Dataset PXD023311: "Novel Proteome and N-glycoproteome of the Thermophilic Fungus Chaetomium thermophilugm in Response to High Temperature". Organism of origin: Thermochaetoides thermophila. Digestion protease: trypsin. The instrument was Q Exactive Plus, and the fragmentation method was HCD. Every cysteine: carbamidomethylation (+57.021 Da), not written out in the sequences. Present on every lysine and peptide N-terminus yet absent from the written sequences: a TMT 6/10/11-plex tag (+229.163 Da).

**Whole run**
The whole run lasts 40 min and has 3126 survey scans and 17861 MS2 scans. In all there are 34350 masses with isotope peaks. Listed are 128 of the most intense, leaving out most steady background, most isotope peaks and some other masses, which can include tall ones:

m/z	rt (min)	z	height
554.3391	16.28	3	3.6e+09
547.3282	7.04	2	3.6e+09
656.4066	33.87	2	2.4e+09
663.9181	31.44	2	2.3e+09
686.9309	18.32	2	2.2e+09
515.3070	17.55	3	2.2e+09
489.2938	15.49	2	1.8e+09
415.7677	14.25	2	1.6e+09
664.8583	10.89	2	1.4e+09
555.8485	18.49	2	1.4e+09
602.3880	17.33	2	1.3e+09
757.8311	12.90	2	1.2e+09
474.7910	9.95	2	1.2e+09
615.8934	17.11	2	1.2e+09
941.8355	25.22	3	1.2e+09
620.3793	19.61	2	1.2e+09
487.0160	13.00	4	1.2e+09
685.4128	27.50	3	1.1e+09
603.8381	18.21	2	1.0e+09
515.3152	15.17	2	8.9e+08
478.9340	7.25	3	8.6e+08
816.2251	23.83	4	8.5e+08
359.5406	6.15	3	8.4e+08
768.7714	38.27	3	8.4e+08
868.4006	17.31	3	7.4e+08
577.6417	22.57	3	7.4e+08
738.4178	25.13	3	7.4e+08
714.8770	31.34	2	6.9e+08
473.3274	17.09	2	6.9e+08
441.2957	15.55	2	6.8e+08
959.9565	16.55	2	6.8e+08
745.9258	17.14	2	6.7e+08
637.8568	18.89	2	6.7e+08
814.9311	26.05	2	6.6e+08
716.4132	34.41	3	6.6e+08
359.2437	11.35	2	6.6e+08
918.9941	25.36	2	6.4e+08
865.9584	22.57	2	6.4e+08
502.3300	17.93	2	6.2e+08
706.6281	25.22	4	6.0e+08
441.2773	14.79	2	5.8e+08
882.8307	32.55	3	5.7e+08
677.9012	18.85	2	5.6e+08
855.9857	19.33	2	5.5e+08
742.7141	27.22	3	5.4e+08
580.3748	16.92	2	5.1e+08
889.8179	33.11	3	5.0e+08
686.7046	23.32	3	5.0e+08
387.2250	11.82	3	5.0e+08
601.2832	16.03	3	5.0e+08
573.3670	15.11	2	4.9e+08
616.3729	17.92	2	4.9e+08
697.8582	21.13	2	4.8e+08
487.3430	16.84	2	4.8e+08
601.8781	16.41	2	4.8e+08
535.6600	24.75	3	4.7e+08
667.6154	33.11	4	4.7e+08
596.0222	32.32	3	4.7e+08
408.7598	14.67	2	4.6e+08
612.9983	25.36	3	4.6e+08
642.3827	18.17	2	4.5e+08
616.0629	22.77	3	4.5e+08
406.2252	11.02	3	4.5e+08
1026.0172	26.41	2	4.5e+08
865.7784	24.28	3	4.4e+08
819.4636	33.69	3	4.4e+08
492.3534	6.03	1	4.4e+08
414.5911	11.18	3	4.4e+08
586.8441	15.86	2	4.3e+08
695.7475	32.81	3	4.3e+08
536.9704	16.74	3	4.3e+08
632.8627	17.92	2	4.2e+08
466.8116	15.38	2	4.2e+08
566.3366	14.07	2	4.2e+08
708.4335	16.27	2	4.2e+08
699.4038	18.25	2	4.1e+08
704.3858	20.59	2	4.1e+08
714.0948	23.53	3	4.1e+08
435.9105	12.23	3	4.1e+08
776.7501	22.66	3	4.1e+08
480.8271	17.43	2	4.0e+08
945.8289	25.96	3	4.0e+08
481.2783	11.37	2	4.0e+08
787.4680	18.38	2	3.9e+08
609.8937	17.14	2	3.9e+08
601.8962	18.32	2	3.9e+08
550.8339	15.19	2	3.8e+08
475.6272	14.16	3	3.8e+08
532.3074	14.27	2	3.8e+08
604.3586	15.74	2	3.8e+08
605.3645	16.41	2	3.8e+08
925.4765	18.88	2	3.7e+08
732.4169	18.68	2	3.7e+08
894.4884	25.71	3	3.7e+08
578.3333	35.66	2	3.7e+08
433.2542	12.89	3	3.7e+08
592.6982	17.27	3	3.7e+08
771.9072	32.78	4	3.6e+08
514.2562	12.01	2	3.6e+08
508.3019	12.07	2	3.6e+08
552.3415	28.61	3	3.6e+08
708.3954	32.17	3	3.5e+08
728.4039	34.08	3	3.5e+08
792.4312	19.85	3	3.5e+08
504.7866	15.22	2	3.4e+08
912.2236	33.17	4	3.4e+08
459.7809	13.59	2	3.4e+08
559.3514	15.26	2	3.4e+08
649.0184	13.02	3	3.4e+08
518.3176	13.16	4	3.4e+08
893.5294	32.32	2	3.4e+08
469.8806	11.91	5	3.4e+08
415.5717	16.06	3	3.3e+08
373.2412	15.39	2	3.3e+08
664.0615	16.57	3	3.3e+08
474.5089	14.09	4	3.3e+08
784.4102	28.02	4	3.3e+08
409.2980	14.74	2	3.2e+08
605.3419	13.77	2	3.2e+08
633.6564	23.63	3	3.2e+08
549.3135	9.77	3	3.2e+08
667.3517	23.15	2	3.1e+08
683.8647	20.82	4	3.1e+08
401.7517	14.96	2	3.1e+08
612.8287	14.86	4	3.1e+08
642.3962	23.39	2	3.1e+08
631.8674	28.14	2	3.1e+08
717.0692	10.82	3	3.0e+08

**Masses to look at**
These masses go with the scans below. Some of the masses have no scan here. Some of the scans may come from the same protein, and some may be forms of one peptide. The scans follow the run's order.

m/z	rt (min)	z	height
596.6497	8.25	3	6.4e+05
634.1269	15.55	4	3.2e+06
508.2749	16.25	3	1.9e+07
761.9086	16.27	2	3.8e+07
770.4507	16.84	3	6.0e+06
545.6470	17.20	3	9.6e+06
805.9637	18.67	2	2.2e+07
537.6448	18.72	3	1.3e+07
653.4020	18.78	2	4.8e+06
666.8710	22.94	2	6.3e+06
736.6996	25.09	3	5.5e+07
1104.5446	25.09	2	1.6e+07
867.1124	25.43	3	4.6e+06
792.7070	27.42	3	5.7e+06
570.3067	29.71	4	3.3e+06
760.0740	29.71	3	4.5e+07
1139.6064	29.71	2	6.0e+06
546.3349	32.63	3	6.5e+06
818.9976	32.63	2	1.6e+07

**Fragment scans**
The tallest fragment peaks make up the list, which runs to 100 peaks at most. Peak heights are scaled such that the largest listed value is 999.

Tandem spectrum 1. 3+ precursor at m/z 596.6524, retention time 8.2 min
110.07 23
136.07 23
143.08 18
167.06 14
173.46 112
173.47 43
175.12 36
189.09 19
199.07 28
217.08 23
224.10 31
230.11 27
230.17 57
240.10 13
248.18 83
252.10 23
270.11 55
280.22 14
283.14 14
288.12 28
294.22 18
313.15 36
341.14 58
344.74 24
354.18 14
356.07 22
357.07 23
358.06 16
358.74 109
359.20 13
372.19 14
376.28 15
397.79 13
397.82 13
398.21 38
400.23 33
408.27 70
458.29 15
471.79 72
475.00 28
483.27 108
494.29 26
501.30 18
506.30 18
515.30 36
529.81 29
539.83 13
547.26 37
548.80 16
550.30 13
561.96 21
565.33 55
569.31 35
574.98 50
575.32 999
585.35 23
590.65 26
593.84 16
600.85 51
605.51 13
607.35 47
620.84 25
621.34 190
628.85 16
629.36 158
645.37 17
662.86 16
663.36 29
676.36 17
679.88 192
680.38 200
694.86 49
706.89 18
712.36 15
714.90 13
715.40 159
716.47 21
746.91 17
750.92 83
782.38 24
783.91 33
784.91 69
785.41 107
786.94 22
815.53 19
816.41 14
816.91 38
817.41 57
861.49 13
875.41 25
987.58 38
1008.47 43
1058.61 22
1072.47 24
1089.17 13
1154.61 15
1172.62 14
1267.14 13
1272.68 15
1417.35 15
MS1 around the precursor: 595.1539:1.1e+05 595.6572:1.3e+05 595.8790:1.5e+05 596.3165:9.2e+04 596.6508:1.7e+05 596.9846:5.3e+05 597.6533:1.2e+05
Peptide candidates:
  KEPESPDM[Oxidation]PAGR [probable]
What each peak is:
precursor-CH4SO+++ 575.32
b7++ 621.34
b2++ 358.74
y5-CH4SO 483.27
b4++ 471.79
tag ion 230.17
b8++ 694.86
y10-CH4SO 1008.47
y5 547.26
y1 175.12
b5++ 515.30
y4 400.23
precursor-H2O+++ 590.65
y8-CH4SO 782.38
y10 1072.47
b2 716.47
b5-H2O++ 506.30
b1++ 294.22

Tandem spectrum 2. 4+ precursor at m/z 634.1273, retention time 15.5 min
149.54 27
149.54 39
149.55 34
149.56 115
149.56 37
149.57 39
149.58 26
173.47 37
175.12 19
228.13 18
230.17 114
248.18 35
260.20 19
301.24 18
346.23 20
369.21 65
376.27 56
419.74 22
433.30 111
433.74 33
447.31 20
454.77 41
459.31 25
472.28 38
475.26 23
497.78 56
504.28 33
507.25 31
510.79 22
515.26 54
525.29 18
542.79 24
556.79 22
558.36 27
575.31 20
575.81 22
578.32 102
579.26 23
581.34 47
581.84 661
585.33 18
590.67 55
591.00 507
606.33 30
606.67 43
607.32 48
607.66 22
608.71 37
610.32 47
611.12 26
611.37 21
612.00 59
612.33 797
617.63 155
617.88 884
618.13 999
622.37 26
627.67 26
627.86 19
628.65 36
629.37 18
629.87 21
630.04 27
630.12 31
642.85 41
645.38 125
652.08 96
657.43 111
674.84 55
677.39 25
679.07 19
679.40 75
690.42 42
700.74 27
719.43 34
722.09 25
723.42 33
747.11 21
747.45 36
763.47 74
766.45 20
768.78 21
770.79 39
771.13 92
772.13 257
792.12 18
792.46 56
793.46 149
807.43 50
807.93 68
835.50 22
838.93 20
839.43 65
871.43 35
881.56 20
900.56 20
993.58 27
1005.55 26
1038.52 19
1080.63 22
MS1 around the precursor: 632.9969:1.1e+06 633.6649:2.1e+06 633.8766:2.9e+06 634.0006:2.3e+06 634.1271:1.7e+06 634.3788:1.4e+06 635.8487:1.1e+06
Peptide candidates:
  M[Oxidation]SDAKPDVVIKPDGK at M+1 [favoured]
What each peak is:
precursor-CH4SO++++ M+1 618.13
precursor-CH4SO++++ 617.88
y4 645.38
tag ion 230.17
y2 433.30
y8++ 657.43
y12+++ 652.08
y10++ 763.47
y1 376.27
b3-CH4SO 515.26
b7++ 610.32
y13+++ 690.42
y14+++ 719.43
b5++ 504.28
b11+++ 630.04
y6++ 558.36
b13+++ 700.74
b3 579.26
precursor-H2O++++ 629.37

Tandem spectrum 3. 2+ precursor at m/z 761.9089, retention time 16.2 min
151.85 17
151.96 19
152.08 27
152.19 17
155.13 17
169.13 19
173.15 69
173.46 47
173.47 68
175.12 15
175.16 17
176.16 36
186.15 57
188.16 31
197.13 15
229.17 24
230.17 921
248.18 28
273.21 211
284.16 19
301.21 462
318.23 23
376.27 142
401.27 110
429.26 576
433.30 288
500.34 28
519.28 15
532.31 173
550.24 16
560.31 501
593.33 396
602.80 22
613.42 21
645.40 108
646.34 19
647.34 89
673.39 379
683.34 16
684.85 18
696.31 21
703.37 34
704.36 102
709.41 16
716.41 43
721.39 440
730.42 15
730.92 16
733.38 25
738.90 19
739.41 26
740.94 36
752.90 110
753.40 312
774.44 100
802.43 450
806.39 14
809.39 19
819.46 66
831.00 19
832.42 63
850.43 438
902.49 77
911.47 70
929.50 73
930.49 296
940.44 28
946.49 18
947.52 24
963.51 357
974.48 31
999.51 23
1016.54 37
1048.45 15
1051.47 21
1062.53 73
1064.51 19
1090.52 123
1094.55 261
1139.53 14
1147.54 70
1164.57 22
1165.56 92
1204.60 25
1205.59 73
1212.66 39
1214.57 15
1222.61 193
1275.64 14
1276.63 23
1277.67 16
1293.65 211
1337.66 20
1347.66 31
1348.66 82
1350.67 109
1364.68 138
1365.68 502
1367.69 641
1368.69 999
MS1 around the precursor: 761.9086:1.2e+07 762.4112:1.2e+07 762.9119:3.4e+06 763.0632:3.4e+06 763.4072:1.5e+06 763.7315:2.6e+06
Peptide candidates:
  AQMLEQCGK [secure]
What each peak is:
tag ion 230.17
b2 429.26
b3 560.31
b1 301.21
b5 802.43
y4 721.39
y5 850.43
y3 593.33
b4 673.39
y6 963.51
precursor-NH3++ 753.40
b6 930.49
y2 433.30
y7 1094.55
a1 273.21
y8 1222.61
a3 532.31
y1 376.27
b7 1090.52
a2 401.27
precursor-H2O++ 752.90
a4 645.40
y4-NH3 704.36
a5 774.44
a6 902.49
y8-NH3 1205.59
a7 1062.53
b8 1147.54
y5-H2O 832.42
y4-H2O 703.37
y8-H2O 1204.60
y8-H2O++ 602.80
y6-NH3 946.49

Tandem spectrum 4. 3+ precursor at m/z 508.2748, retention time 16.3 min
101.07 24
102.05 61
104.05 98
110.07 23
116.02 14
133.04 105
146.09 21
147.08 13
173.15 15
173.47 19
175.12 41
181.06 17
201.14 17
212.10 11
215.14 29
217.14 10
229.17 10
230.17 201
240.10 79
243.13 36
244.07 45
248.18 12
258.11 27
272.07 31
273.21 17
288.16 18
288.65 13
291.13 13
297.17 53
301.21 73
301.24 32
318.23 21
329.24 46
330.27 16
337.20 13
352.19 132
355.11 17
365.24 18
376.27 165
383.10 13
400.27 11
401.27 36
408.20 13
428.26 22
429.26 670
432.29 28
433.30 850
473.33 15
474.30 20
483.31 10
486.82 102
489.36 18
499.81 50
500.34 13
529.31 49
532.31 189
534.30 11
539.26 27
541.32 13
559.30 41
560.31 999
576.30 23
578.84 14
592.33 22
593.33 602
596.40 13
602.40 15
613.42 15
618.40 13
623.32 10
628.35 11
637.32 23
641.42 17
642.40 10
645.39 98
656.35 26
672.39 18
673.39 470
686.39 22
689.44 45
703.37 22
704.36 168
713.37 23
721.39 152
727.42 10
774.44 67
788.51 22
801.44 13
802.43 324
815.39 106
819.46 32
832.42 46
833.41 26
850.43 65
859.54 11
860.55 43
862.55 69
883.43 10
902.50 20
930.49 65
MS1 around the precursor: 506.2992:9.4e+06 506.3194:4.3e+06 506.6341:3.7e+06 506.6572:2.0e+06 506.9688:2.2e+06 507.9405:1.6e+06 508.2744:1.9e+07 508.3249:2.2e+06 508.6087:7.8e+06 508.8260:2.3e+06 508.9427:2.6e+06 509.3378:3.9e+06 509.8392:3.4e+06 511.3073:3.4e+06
The same neutral mass as scan 3, at another charge and at about the same time. Recurring here: scan 3's b4, b5, b6, y1, y2, y3, y4 and y5.
Peptide candidates:
  AQMLEQCGK [secure]
What each peak is:
b3 560.31
y2 433.30
b2 429.26
y3 593.33
b4 673.39
b5 802.43
tag ion 230.17
a3 532.31
y4-NH3 704.36
y1 376.27
y4 721.39
imm(C(cam)) 133.04
imm(M) 104.05
a4 645.39
int(EQ-H2O) 240.10
b1 301.21
a5 774.44
y5 850.43
b6 930.49
imm(E) 102.05
y3++ 297.17
y5-H2O 832.42
a2 401.27
int(LE) 243.13
int(LE-CO) 215.14
int(EQ) 258.11
imm(Q) 101.07
y3-NH3 576.30
y4-H2O 703.37
a6 902.50
a1 273.21
y3-NH3++ 288.65
Apparently also in the isolation window: VPDSVIR, 2+, precursor 507.81. Ions: y1 175.12, y4 474.30, b3 541.32, b4 628.35, y6 686.39, b5 727.42

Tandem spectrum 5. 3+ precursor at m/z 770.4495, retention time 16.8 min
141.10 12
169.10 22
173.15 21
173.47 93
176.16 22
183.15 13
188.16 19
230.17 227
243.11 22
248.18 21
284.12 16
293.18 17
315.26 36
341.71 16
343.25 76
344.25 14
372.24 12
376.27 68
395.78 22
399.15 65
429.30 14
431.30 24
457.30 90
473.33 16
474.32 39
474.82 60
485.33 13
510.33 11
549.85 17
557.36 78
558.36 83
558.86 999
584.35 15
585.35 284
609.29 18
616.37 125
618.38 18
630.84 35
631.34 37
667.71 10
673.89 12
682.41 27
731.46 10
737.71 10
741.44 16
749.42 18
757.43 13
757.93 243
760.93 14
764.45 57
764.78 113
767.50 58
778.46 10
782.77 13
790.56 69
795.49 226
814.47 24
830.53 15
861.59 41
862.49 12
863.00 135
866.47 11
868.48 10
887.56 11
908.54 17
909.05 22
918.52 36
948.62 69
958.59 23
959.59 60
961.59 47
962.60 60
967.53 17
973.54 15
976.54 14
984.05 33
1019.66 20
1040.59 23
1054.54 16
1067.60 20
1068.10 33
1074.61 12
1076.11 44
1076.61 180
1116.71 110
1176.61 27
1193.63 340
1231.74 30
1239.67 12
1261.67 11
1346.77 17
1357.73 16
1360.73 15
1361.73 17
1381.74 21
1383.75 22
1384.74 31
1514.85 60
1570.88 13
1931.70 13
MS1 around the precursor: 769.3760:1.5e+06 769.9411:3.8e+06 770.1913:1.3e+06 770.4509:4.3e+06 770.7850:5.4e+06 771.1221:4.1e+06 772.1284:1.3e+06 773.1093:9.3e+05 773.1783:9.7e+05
Peptide candidates:
  LNQPLPADDPASAGKK [secure]
What each peak is:
y7++ 558.86
b9 1193.63
b3 585.35
y11++ 757.93
tag ion 230.17
b5 795.49
y13++ 863.00
y8++ 616.37
precursor-NH3+++ 764.78
y7 1116.71
b2 457.30
a3 557.36
b1 343.25
y3 790.56
y5 948.62
y1 376.27
int(PADD) 399.15
y5++ 474.82
y11 1514.85
a5 767.50
precursor-H2O+++ 764.45
y4 861.59
y14-NH3++ 918.52
a1 315.26
y15++ 984.05
y8 1231.74
b9-NH3 1176.61
b4 682.41
y4++ 431.30
y12++ 814.47
int(PA) 169.10
y3++ 395.78
int(NQ) 243.11
y6 1019.66
y11-NH3++ 749.42
int(PLPADD) 609.29
b11 1361.73
b15++ 967.53
y7-H2O++ 549.85
y9 1346.77
int(PAD) 284.12
int(PASAGK) 741.44
a2 429.30
y9++ 673.89
int(PA-CO) 141.10
y6++ 510.33
b5-NH3 778.46

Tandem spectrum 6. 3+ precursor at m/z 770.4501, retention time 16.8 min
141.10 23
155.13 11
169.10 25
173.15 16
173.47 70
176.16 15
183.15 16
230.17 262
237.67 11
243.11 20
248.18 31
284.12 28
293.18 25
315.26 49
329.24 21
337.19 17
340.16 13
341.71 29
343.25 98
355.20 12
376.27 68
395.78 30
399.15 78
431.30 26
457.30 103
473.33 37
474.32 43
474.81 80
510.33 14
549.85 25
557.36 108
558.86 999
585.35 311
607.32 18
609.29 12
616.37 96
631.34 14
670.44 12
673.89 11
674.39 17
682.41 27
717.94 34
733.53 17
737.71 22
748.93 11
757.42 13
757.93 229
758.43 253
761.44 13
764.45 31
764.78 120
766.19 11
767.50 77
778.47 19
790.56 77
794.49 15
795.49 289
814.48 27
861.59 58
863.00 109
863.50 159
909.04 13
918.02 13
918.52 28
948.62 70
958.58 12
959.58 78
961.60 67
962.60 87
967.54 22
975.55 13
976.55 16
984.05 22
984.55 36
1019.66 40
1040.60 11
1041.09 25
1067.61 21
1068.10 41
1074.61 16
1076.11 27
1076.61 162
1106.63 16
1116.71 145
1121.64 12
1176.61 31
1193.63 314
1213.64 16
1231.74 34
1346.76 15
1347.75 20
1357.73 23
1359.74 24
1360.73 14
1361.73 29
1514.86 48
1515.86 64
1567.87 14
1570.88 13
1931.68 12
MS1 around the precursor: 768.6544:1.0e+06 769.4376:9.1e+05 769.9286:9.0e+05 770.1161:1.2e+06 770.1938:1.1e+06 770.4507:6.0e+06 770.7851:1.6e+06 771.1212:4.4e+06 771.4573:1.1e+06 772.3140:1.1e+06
Same precursor as scan 5 and at about the same time. Recurring here: that scan's y8++, y9, y9++, y11, y11++, y12++, y13++ and y15++.
Peptide candidates:
  LNQPLPADDPASAGKK [secure]
What each peak is:
y7++ 558.86
b9 1193.63
b3 585.35
b5 795.49
tag ion 230.17
y11++ M+1 758.43
y11++ 757.93
y13++ M+1 863.50
y7 1116.71
precursor-NH3+++ 764.78
y13++ 863.00
a3 557.36
b2 457.30
b1 343.25
y8++ 616.37
y5++ 474.81
int(PADD) 399.15
y3 790.56
a5 767.50
y5 948.62
y1 376.27
y11 M+1 1515.86
y4 861.59
a1 315.26
y11 1514.86
y6 1019.66
y15++ M+1 984.55
y8 1231.74
precursor-H2O+++ 764.45
b9-NH3 1176.61
y3++ 395.78
b11 1361.73
y14-NH3++ 918.52
int(PAD) 284.12
b4 682.41
y12++ 814.48
y4++ 431.30
int(PA) 169.10
y7-H2O++ 549.85
int(PA-CO) 141.10
y15++ 984.05
b15++ 967.54
int(NQ) 243.11
b5-NH3 778.47
y2 733.53
y9++ M+1 674.39
y9 1346.76
y6++ 510.33
int(NQP) 340.16
y14-H2O++ 918.02
int(PLPADD) 609.29
y9++ 673.89
y11-H2O++ 748.93

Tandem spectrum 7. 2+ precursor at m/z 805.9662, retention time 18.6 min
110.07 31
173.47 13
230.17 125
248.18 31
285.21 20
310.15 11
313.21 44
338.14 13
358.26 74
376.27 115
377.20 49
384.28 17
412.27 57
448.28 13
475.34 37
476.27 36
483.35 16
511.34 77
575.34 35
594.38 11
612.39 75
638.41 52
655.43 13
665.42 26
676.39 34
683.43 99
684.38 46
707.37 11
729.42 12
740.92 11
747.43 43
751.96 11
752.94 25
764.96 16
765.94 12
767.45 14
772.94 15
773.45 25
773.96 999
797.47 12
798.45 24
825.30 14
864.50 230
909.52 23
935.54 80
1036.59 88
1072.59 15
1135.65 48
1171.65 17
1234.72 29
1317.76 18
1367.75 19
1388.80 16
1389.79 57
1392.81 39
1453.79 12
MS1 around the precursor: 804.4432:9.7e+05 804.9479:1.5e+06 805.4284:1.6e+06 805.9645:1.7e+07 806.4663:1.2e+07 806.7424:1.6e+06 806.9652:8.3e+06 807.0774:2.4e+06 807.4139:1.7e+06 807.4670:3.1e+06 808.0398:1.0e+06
Peptide candidates:
  M[Oxidation]VVTAPEYVK [secure]
What each peak is:
precursor-CH4SO++ 773.96
y5 864.50
tag ion 230.17
y1 376.27
b5-CH4SO 683.43
y7 1036.59
y6 935.54
b3-CH4SO 511.34
b4-CH4SO 612.39
y1-H2O 358.26
b2-CH4SO 412.27
y3 638.41
b1 377.20
y8 1135.65
b5 747.43
y2 475.34
b2 476.27
b3 575.34
b4 676.39
y9 1234.72
b7-CH4SO 909.52
b9-CH4SO 1171.65
b8-CH4SO 1072.59
y4 767.45
a2 448.28
b5-H2O 729.42

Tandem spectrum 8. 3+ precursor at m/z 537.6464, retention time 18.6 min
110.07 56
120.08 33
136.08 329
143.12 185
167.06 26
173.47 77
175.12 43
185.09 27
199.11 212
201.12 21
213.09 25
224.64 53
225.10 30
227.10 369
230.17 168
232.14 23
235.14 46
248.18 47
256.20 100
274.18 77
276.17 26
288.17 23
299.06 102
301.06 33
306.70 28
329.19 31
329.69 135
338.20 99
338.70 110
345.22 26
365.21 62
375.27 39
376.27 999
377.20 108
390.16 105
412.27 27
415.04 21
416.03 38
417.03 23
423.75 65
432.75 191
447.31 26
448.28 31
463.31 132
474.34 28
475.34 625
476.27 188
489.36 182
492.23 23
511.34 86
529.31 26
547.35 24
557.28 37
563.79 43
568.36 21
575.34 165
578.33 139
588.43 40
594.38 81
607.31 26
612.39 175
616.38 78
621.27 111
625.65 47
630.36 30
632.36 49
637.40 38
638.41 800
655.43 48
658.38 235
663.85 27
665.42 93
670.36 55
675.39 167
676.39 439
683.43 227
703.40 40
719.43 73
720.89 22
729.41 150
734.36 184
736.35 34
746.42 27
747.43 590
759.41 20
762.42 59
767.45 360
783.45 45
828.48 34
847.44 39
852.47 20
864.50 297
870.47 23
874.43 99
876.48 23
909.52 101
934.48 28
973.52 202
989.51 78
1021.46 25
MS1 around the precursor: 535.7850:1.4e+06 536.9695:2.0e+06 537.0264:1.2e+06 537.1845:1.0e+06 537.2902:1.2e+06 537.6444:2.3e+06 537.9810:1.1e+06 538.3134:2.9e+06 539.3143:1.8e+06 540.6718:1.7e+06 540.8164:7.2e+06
The same neutral mass as scan 7, at another charge and at about the same time. The peaks in common include scan 7's b3, b4, b5, y1, y2, y3, y4 and y5.
Peptide candidates:
  M[Oxidation]VVTAPEYVK [secure]
What each peak is:
y1 376.27
y3 638.41
y2 475.34
b5 747.43
b4 676.39
int(PE) 227.10
y4 767.45
imm(Y) 136.08
y5 864.50
b4-H2O 658.38
b5-CH4SO 683.43
int(PE-CO) 199.11
b7 973.52
y5++ 432.75
b2 476.27
b4-CH4SO 612.39
tag ion 230.17
b3 575.34
b5-H2O 729.41
b1 377.20
int(PEY) 390.16
b7-CH4SO 909.52
b3-CH4SO 511.34
a5 719.43
y5-H2O++ 423.75
a2 448.28
b2-CH4SO 412.27
a3 547.35
int(VT) 201.12

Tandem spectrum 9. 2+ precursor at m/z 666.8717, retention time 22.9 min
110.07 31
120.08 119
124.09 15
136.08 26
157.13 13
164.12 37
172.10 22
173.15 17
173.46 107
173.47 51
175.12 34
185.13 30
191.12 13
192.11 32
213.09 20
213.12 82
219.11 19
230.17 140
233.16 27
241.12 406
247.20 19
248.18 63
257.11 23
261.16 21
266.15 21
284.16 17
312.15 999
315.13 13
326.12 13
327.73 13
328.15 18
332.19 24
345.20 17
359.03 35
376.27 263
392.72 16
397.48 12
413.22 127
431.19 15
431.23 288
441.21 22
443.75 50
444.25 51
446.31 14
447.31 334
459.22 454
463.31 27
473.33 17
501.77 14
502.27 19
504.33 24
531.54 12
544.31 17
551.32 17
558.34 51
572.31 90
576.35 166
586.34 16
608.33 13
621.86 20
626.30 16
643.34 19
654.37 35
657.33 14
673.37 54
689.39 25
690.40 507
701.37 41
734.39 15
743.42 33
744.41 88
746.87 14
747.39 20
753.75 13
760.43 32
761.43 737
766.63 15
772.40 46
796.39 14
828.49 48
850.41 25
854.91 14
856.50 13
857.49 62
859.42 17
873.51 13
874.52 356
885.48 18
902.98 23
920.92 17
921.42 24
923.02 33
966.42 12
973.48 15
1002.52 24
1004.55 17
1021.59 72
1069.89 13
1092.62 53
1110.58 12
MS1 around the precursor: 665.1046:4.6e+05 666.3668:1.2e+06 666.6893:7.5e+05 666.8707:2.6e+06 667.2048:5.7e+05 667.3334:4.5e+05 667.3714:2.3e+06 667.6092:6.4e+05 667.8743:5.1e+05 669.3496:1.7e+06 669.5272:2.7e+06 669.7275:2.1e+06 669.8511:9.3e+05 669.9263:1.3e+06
Peptide candidates: no peptide assigned

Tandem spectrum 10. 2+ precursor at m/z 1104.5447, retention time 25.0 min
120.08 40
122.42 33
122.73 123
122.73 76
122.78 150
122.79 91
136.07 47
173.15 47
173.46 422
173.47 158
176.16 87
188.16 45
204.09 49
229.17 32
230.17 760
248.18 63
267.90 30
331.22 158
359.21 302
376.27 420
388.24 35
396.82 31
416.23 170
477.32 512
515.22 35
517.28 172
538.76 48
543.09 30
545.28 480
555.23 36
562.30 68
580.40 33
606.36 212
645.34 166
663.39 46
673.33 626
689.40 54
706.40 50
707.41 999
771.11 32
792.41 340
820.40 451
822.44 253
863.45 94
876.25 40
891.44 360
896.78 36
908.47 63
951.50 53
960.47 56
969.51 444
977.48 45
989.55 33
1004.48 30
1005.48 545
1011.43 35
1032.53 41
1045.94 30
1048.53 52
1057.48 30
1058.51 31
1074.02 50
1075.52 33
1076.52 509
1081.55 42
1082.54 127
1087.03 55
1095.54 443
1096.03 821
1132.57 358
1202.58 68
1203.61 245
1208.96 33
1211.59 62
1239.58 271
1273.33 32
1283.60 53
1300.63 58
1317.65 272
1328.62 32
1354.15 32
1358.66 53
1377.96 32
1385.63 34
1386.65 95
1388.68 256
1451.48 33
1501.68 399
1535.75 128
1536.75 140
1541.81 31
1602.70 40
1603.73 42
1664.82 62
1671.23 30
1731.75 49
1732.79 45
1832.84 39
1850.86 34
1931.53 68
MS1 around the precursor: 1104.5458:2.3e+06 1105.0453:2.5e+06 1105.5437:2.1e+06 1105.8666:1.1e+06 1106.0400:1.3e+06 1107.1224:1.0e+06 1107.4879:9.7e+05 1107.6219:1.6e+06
Peptide candidates:
  EGEQFANAYFDTETK [secure]
What each peak is:
y4 707.41
precursor-NH3++ 1096.03
tag ion 230.17
b4 673.33
b7 1005.48
y2 477.32
b8 1076.52
b3 545.28
b5 820.40
y6 969.51
precursor-H2O++ 1095.54
y1 376.27
b11 1501.68
b6 891.44
y7 1132.57
a5 792.41
b1 359.21
y9 1317.65
b9 1239.58
y10 1388.68
y5 822.44
y8 1203.61
y3 606.36
a3 517.28
b2 416.23
a4 645.34
a1 331.22
y11 M+1 1536.75
y11 1535.75
b10 1386.65
a6 863.45
a9 1211.59
y9-NH3 1300.63
y4-H2O 689.40
a10 1358.66
y6-H2O 951.50
a8 1048.53
b13 1731.75
imm(Y) 136.07
a7 977.48
imm(F) 120.08
a2 388.24
b8-H2O 1058.51

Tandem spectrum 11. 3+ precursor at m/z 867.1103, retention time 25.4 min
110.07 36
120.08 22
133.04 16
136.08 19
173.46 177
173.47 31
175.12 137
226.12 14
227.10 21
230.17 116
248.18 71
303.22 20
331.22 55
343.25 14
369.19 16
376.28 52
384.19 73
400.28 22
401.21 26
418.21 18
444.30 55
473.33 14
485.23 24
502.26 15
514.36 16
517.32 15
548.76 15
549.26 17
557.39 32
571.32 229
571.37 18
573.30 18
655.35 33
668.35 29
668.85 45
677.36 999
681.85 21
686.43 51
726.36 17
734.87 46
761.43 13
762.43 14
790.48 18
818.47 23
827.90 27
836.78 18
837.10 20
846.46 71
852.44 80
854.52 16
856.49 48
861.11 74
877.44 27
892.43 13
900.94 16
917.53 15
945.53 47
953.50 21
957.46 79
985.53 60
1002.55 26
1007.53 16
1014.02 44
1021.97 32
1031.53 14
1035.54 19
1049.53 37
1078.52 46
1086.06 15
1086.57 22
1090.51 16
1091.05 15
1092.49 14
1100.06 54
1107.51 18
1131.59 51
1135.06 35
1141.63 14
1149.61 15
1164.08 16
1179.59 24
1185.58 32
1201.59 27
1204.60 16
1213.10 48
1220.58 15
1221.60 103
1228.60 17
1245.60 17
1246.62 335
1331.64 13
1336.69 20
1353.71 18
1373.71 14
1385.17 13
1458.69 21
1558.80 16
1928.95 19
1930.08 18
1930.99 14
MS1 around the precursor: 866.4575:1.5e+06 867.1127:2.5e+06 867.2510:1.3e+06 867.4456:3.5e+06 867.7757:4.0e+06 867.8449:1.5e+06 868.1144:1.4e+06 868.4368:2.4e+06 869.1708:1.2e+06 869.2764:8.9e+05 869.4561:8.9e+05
Peptide candidates:
  TLLECVGEDPDREGLLATPER [secure]
What each peak is:
y12++ 677.36
b9 1246.62
y10++ 571.32
y1 175.12
tag ion 230.17
y17++ 957.46
precursor-H2O+++ 861.11
y3-NH3 384.19
b5 846.46
y9 985.53
b2 444.30
b1 331.22
b18++ 1100.06
b4 686.43
b8 1131.59
b20++ 1213.10
y8 856.49
b6 945.53
y19++ 1078.52
y13++ 734.87
y12-NH3++ 668.85
b16++ 1014.02
b17++ 1049.53
y20++ 1135.06
b3 557.39
y18++ 1021.97
y12-H2O++ 668.35
y16++ 877.44
y15++ 827.90
b7 1002.55
y3 401.21
y4-NH3 485.23
a5 818.47
int(PE) 227.10
b11 1458.69
a1 303.22
y12-NH3 1336.69
y5 573.30
y12 1353.71
y13-NH3++ 726.36
b9-H2O 1228.60
b20-NH3++ 1204.60
int(PDR) 369.19
b14++ 900.94
imm(C(cam)) 133.04
b18-H2O++ 1091.05
y4 502.26
a6 917.53
y10 1141.63

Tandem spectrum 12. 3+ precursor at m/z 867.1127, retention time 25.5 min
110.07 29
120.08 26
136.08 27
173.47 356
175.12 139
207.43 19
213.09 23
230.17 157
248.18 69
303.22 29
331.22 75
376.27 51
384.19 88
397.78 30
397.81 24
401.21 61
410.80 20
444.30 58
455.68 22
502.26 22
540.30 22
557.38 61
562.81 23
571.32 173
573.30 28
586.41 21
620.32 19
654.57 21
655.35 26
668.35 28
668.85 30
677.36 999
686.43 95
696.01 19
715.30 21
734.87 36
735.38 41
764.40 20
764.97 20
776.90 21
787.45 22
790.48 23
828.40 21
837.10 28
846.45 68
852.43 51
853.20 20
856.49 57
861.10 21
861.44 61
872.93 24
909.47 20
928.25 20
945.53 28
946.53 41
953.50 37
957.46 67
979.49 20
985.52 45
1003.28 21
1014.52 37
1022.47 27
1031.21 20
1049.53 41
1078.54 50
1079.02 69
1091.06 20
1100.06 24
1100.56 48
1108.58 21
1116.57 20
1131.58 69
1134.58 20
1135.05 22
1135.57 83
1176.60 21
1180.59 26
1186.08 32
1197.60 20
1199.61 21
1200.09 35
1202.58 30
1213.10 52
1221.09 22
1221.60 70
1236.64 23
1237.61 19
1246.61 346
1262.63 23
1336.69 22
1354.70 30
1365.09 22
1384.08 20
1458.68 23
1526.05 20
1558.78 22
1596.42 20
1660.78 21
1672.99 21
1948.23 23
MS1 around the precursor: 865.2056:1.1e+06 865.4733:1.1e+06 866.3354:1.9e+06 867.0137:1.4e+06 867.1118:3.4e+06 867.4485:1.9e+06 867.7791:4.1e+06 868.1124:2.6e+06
The same precursor as scan 11 and at about the same time. Shared peaks include that scan's y4, y5, y8, y9, y10++, y12++, y13++ and y20++.
Peptide candidates:
  TLLECVGEDPDREGLLATPER [secure]
What each peak is:
y12++ 677.36
b9 1246.61
y10++ 571.32
tag ion 230.17
y1 175.12
b4 686.43
y3-NH3 384.19
b1 331.22
b8 1131.58
b5 846.45
b15++ 957.46
b3 557.38
y3 401.21
precursor-NH3+++ 861.44
b2 444.30
y8 856.49
b20++ 1213.10
b18++ M+1 1100.56
y9 985.52
b17++ 1049.53
y13++ M+1 735.38
y13++ 734.87
y12-NH3++ 668.85
a1 303.22
y12-H2O++ 668.35
b6 945.53
y5 573.30
b18++ 1100.06
y10-NH3++ 562.81
b11 1458.68
int(DP) 213.09
y20++ 1135.05
y12-NH3 1336.69
y4 502.26
precursor-H2O+++ 861.10
b18-H2O++ 1091.06
y11-NH3++ 620.32

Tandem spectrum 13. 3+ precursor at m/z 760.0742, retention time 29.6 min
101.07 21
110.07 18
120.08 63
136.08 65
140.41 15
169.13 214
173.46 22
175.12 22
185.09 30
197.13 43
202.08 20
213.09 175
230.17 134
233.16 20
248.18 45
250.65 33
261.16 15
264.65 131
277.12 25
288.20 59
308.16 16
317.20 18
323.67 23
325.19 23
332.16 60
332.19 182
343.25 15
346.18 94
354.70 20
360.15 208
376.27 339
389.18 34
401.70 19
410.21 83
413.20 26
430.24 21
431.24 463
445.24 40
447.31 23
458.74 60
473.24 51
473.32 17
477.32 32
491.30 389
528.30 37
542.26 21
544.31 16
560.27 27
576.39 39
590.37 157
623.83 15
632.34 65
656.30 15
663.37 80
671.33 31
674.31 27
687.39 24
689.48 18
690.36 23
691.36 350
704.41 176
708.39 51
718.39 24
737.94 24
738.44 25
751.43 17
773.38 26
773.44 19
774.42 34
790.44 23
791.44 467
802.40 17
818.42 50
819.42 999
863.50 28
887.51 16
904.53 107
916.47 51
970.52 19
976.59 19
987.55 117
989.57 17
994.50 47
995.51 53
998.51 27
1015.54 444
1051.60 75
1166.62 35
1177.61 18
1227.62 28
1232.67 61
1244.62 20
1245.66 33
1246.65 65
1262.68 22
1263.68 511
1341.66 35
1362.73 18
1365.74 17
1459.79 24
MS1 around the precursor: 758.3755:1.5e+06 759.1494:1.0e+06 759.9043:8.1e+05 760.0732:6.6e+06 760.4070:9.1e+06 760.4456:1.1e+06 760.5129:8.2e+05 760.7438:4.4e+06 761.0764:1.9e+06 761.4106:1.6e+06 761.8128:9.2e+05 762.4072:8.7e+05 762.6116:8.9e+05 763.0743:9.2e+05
Peptide candidates:
  SNPYQPVPDFLSNVDK [secure]
What each peak is:
b5 819.42
y9 1263.68
y5 791.44
b2 431.24
b7 1015.54
y2 491.30
b4 691.36
y1 376.27
int(PV-CO) 169.13
int(PDF) 360.15
y4 704.41
int(PD) 213.09
y3 590.37
tag ion 230.17
a7 987.55
y6 904.53
a4 663.37
y7 1051.60
y9-NH3 1246.65
y9++ 632.34
imm(Y) 136.08
imm(F) 120.08
b6 916.47
int(PDFL) 473.24
int(PV) 197.13
b3 528.30
y8 1166.62
int(PYQ) 389.18
y5-NH3 774.42
y9-H2O 1245.66
int(PD-CO) 185.09
b9 1227.62
int(PDFLSN) 674.31
b7-NH3 998.51
int(PDFLS) 560.27
y4-NH3 687.39
y11 1459.79
int(QPV) 325.19
imm(Q) 101.07
int(FL-CO) 233.16
int(SN) 202.08
y5-H2O 773.44
b1 317.20
y6-NH3 887.51
int(FL) 261.16
y9-NH3++ 623.83

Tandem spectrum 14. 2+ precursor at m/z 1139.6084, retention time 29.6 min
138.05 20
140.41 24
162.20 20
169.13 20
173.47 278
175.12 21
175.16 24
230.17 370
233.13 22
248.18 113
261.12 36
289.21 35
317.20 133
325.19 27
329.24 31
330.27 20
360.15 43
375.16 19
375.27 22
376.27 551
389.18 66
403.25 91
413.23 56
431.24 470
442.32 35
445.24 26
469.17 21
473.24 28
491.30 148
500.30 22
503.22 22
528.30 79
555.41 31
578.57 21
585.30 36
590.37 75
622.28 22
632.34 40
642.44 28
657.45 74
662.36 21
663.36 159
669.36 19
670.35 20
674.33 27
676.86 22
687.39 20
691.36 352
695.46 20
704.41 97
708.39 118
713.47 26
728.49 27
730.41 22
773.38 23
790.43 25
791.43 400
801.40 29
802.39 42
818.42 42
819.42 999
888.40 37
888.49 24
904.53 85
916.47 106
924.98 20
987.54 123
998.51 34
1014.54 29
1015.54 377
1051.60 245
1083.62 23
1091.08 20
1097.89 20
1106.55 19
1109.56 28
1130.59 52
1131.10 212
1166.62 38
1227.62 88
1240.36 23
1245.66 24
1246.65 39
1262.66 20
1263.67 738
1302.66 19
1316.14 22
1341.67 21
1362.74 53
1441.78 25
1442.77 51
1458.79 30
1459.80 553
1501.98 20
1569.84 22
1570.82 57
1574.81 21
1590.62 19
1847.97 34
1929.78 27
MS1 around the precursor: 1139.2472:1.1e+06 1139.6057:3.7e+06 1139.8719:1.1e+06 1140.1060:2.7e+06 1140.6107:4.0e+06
The same neutral mass as scan 13, at another charge and at about the same time. The peaks in common include that scan's y3, y4, y6, y7, y8, y9, y9++ and y11.
Peptide candidates:
  SNPYQPVPDFLSNVDK [secure]
What each peak is:
b5 819.42
y9 1263.67
y11 1459.80
y1 376.27
b2 431.24
b7 1015.54
tag ion 230.17
b4 691.36
y7 1051.60
precursor-NH3++ 1131.10
a4 663.36
y2 491.30
b1 317.20
a7 987.54
b6 916.47
y4 704.41
a2 403.25
b9 1227.62
y6 904.53
b3 528.30
y3 590.37
int(PYQ) 389.18
y12-NH3 1570.82
b2-H2O 413.23
y10 1362.74
precursor-H2O++ 1130.59
y11-NH3 1442.77
int(PDF) 360.15
b5-NH3 802.39
y9++ 632.34
y9-NH3 1246.65
y8 1166.62
int(PYQPV) 585.30
int(PY) 261.12
a1 289.21
y14 1847.97
b7-NH3 998.51
b5-H2O 801.40
int(PDFL) 473.24
int(QPV) 325.19
b4-NH3 674.33
y11-H2O 1441.78
y9-H2O 1245.66
int(PY-CO) 233.13
a3 500.30
int(NPYQ) 503.22
y12-H2O 1569.84
b12 1574.81
y4-NH3 687.39
int(PVPDFL) 669.36
int(NPY) 375.16

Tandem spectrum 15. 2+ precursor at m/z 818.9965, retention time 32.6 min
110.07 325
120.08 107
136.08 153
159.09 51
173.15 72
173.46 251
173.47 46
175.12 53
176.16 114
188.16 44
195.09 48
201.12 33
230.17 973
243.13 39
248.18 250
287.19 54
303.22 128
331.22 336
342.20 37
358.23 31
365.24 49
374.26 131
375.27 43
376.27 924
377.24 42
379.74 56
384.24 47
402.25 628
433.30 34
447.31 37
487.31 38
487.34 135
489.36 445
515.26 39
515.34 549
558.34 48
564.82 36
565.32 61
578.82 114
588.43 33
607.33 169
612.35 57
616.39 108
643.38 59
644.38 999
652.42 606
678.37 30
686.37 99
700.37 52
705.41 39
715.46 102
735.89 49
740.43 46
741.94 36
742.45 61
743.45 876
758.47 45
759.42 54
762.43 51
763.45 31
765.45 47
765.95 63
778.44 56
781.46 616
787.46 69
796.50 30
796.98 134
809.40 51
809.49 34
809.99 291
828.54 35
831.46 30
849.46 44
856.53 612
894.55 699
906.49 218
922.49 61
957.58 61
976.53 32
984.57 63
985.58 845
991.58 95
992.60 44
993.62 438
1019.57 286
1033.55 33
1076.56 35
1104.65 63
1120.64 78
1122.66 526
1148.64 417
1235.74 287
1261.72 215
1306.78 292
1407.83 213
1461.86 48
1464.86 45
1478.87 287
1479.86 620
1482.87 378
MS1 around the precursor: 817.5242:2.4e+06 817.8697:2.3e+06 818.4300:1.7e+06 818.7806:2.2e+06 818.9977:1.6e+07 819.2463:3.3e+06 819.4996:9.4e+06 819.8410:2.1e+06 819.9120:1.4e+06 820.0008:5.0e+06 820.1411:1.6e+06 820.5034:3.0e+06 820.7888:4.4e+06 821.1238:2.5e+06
Peptide candidates:
  TAIEVIEYIK [secure]
What each peak is:
b4 644.38
tag ion 230.17
y1 376.27
b5 743.45
b7 985.58
y5 894.55
b2 402.25
y4 781.46
b6 856.53
y3 652.42
b3 515.34
y7 1122.66
y2 489.36
y6 993.62
b8 1148.64
b1 331.22
y9 1306.78
precursor-H2O++ 809.99
y8 1235.74
b9 1261.72
imm(Y) 136.08
a3 487.34
a2 374.26
a1 303.22
a4 616.39
a5 715.46
a8 1120.64
y7-H2O 1104.65
a7 957.58
b2-H2O 384.24
int(IE) 243.13
int(IEV) 342.20
a6 828.54
y4-H2O 763.45

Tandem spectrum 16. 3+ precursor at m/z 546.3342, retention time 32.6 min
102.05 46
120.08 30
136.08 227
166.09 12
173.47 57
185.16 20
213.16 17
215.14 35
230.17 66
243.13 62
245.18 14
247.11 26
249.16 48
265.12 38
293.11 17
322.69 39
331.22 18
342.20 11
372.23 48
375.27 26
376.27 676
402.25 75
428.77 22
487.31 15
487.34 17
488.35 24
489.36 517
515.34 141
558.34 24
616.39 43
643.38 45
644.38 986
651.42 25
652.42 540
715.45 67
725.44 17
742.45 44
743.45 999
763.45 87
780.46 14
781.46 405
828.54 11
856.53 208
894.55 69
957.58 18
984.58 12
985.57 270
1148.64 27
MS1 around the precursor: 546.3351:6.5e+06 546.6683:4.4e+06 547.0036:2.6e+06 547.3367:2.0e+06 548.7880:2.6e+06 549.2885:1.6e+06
The same neutral mass as scan 15, at another charge and at about the same time. Recurring here: that scan's b6, b7, b8, y1, y2, y3, y4 and y5.
Peptide candidates:
  TAIEVIEYIK [secure]
What each peak is:
b5 743.45
b4 644.38
y1 376.27
y3 652.42
y2 489.36
y4 781.46
b7 985.57
imm(Y) 136.08
b6 856.53
b3 515.34
y4-H2O 763.45
b2 402.25
y5 894.55
a5 715.45
tag ion 230.17
int(IE) 243.13
imm(E) 102.05
a4 616.39
int(EY-CO) 265.12
int(IE-CO) 215.14
b8 1148.64
int(VI-CO) 185.16
b1 331.22
a7 957.58
b5-H2O 725.44
int(EY) 293.11
a3 487.34
int(VI) 213.16
y2++ 245.18
int(IEV) 342.20
a6 828.54

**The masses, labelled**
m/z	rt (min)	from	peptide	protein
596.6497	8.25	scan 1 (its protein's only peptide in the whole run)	KEPESPDM[Oxidation]PAGR	Uncharacterized protein (G0S4Q6) (rests on one peptide)
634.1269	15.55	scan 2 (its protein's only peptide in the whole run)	M[Oxidation]SDAKPDVVIKPDGK at M+1 (uncertain)	Uncharacterized protein (G0SBQ2), if the peptide is right (rests on one peptide)
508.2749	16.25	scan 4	AQMLEQCGK	Tryptophan synthase (G0RYU7)
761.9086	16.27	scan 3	AQMLEQCGK	Tryptophan synthase (G0RYU7)
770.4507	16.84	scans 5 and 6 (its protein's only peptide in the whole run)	LNQPLPADDPASAGKK	Coupling of ubiquitin conjugation to ER degradation protein 1 (G0S5I3) (rests on one peptide)
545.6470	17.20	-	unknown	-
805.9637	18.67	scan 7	M[Oxidation]VVTAPEYVK	homocitrate synthase (G0S969)
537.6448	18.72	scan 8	M[Oxidation]VVTAPEYVK	homocitrate synthase (G0S969)
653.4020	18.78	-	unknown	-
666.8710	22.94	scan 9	unknown	-
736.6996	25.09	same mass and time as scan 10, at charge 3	EGEQFANAYFDTETK	homocitrate synthase (G0S969)
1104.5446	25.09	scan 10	EGEQFANAYFDTETK	homocitrate synthase (G0S969)
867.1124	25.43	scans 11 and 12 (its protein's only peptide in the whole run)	TLLECVGEDPDREGLLATPER	GTP cyclohydrolase 1 (G0SD20) (rests on one peptide)
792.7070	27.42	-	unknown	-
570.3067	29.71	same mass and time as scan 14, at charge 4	SNPYQPVPDFLSNVDK	homocitrate synthase (G0S969)
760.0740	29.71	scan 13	SNPYQPVPDFLSNVDK	homocitrate synthase (G0S969)
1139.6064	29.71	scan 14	SNPYQPVPDFLSNVDK	homocitrate synthase (G0S969)
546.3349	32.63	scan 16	TAIEVIEYIK	homocitrate synthase (G0S969)
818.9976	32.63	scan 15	TAIEVIEYIK	homocitrate synthase (G0S969)

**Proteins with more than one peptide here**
- Scans 7, 8, 10, 13, 14, 15 and 16: 4 peptides of homocitrate synthase (CTHT_0044760, G0S969, Chaetomium thermophilum). These scans cover residues 23-38, 48-62, 151-160 and 274-283 of its 437 residues.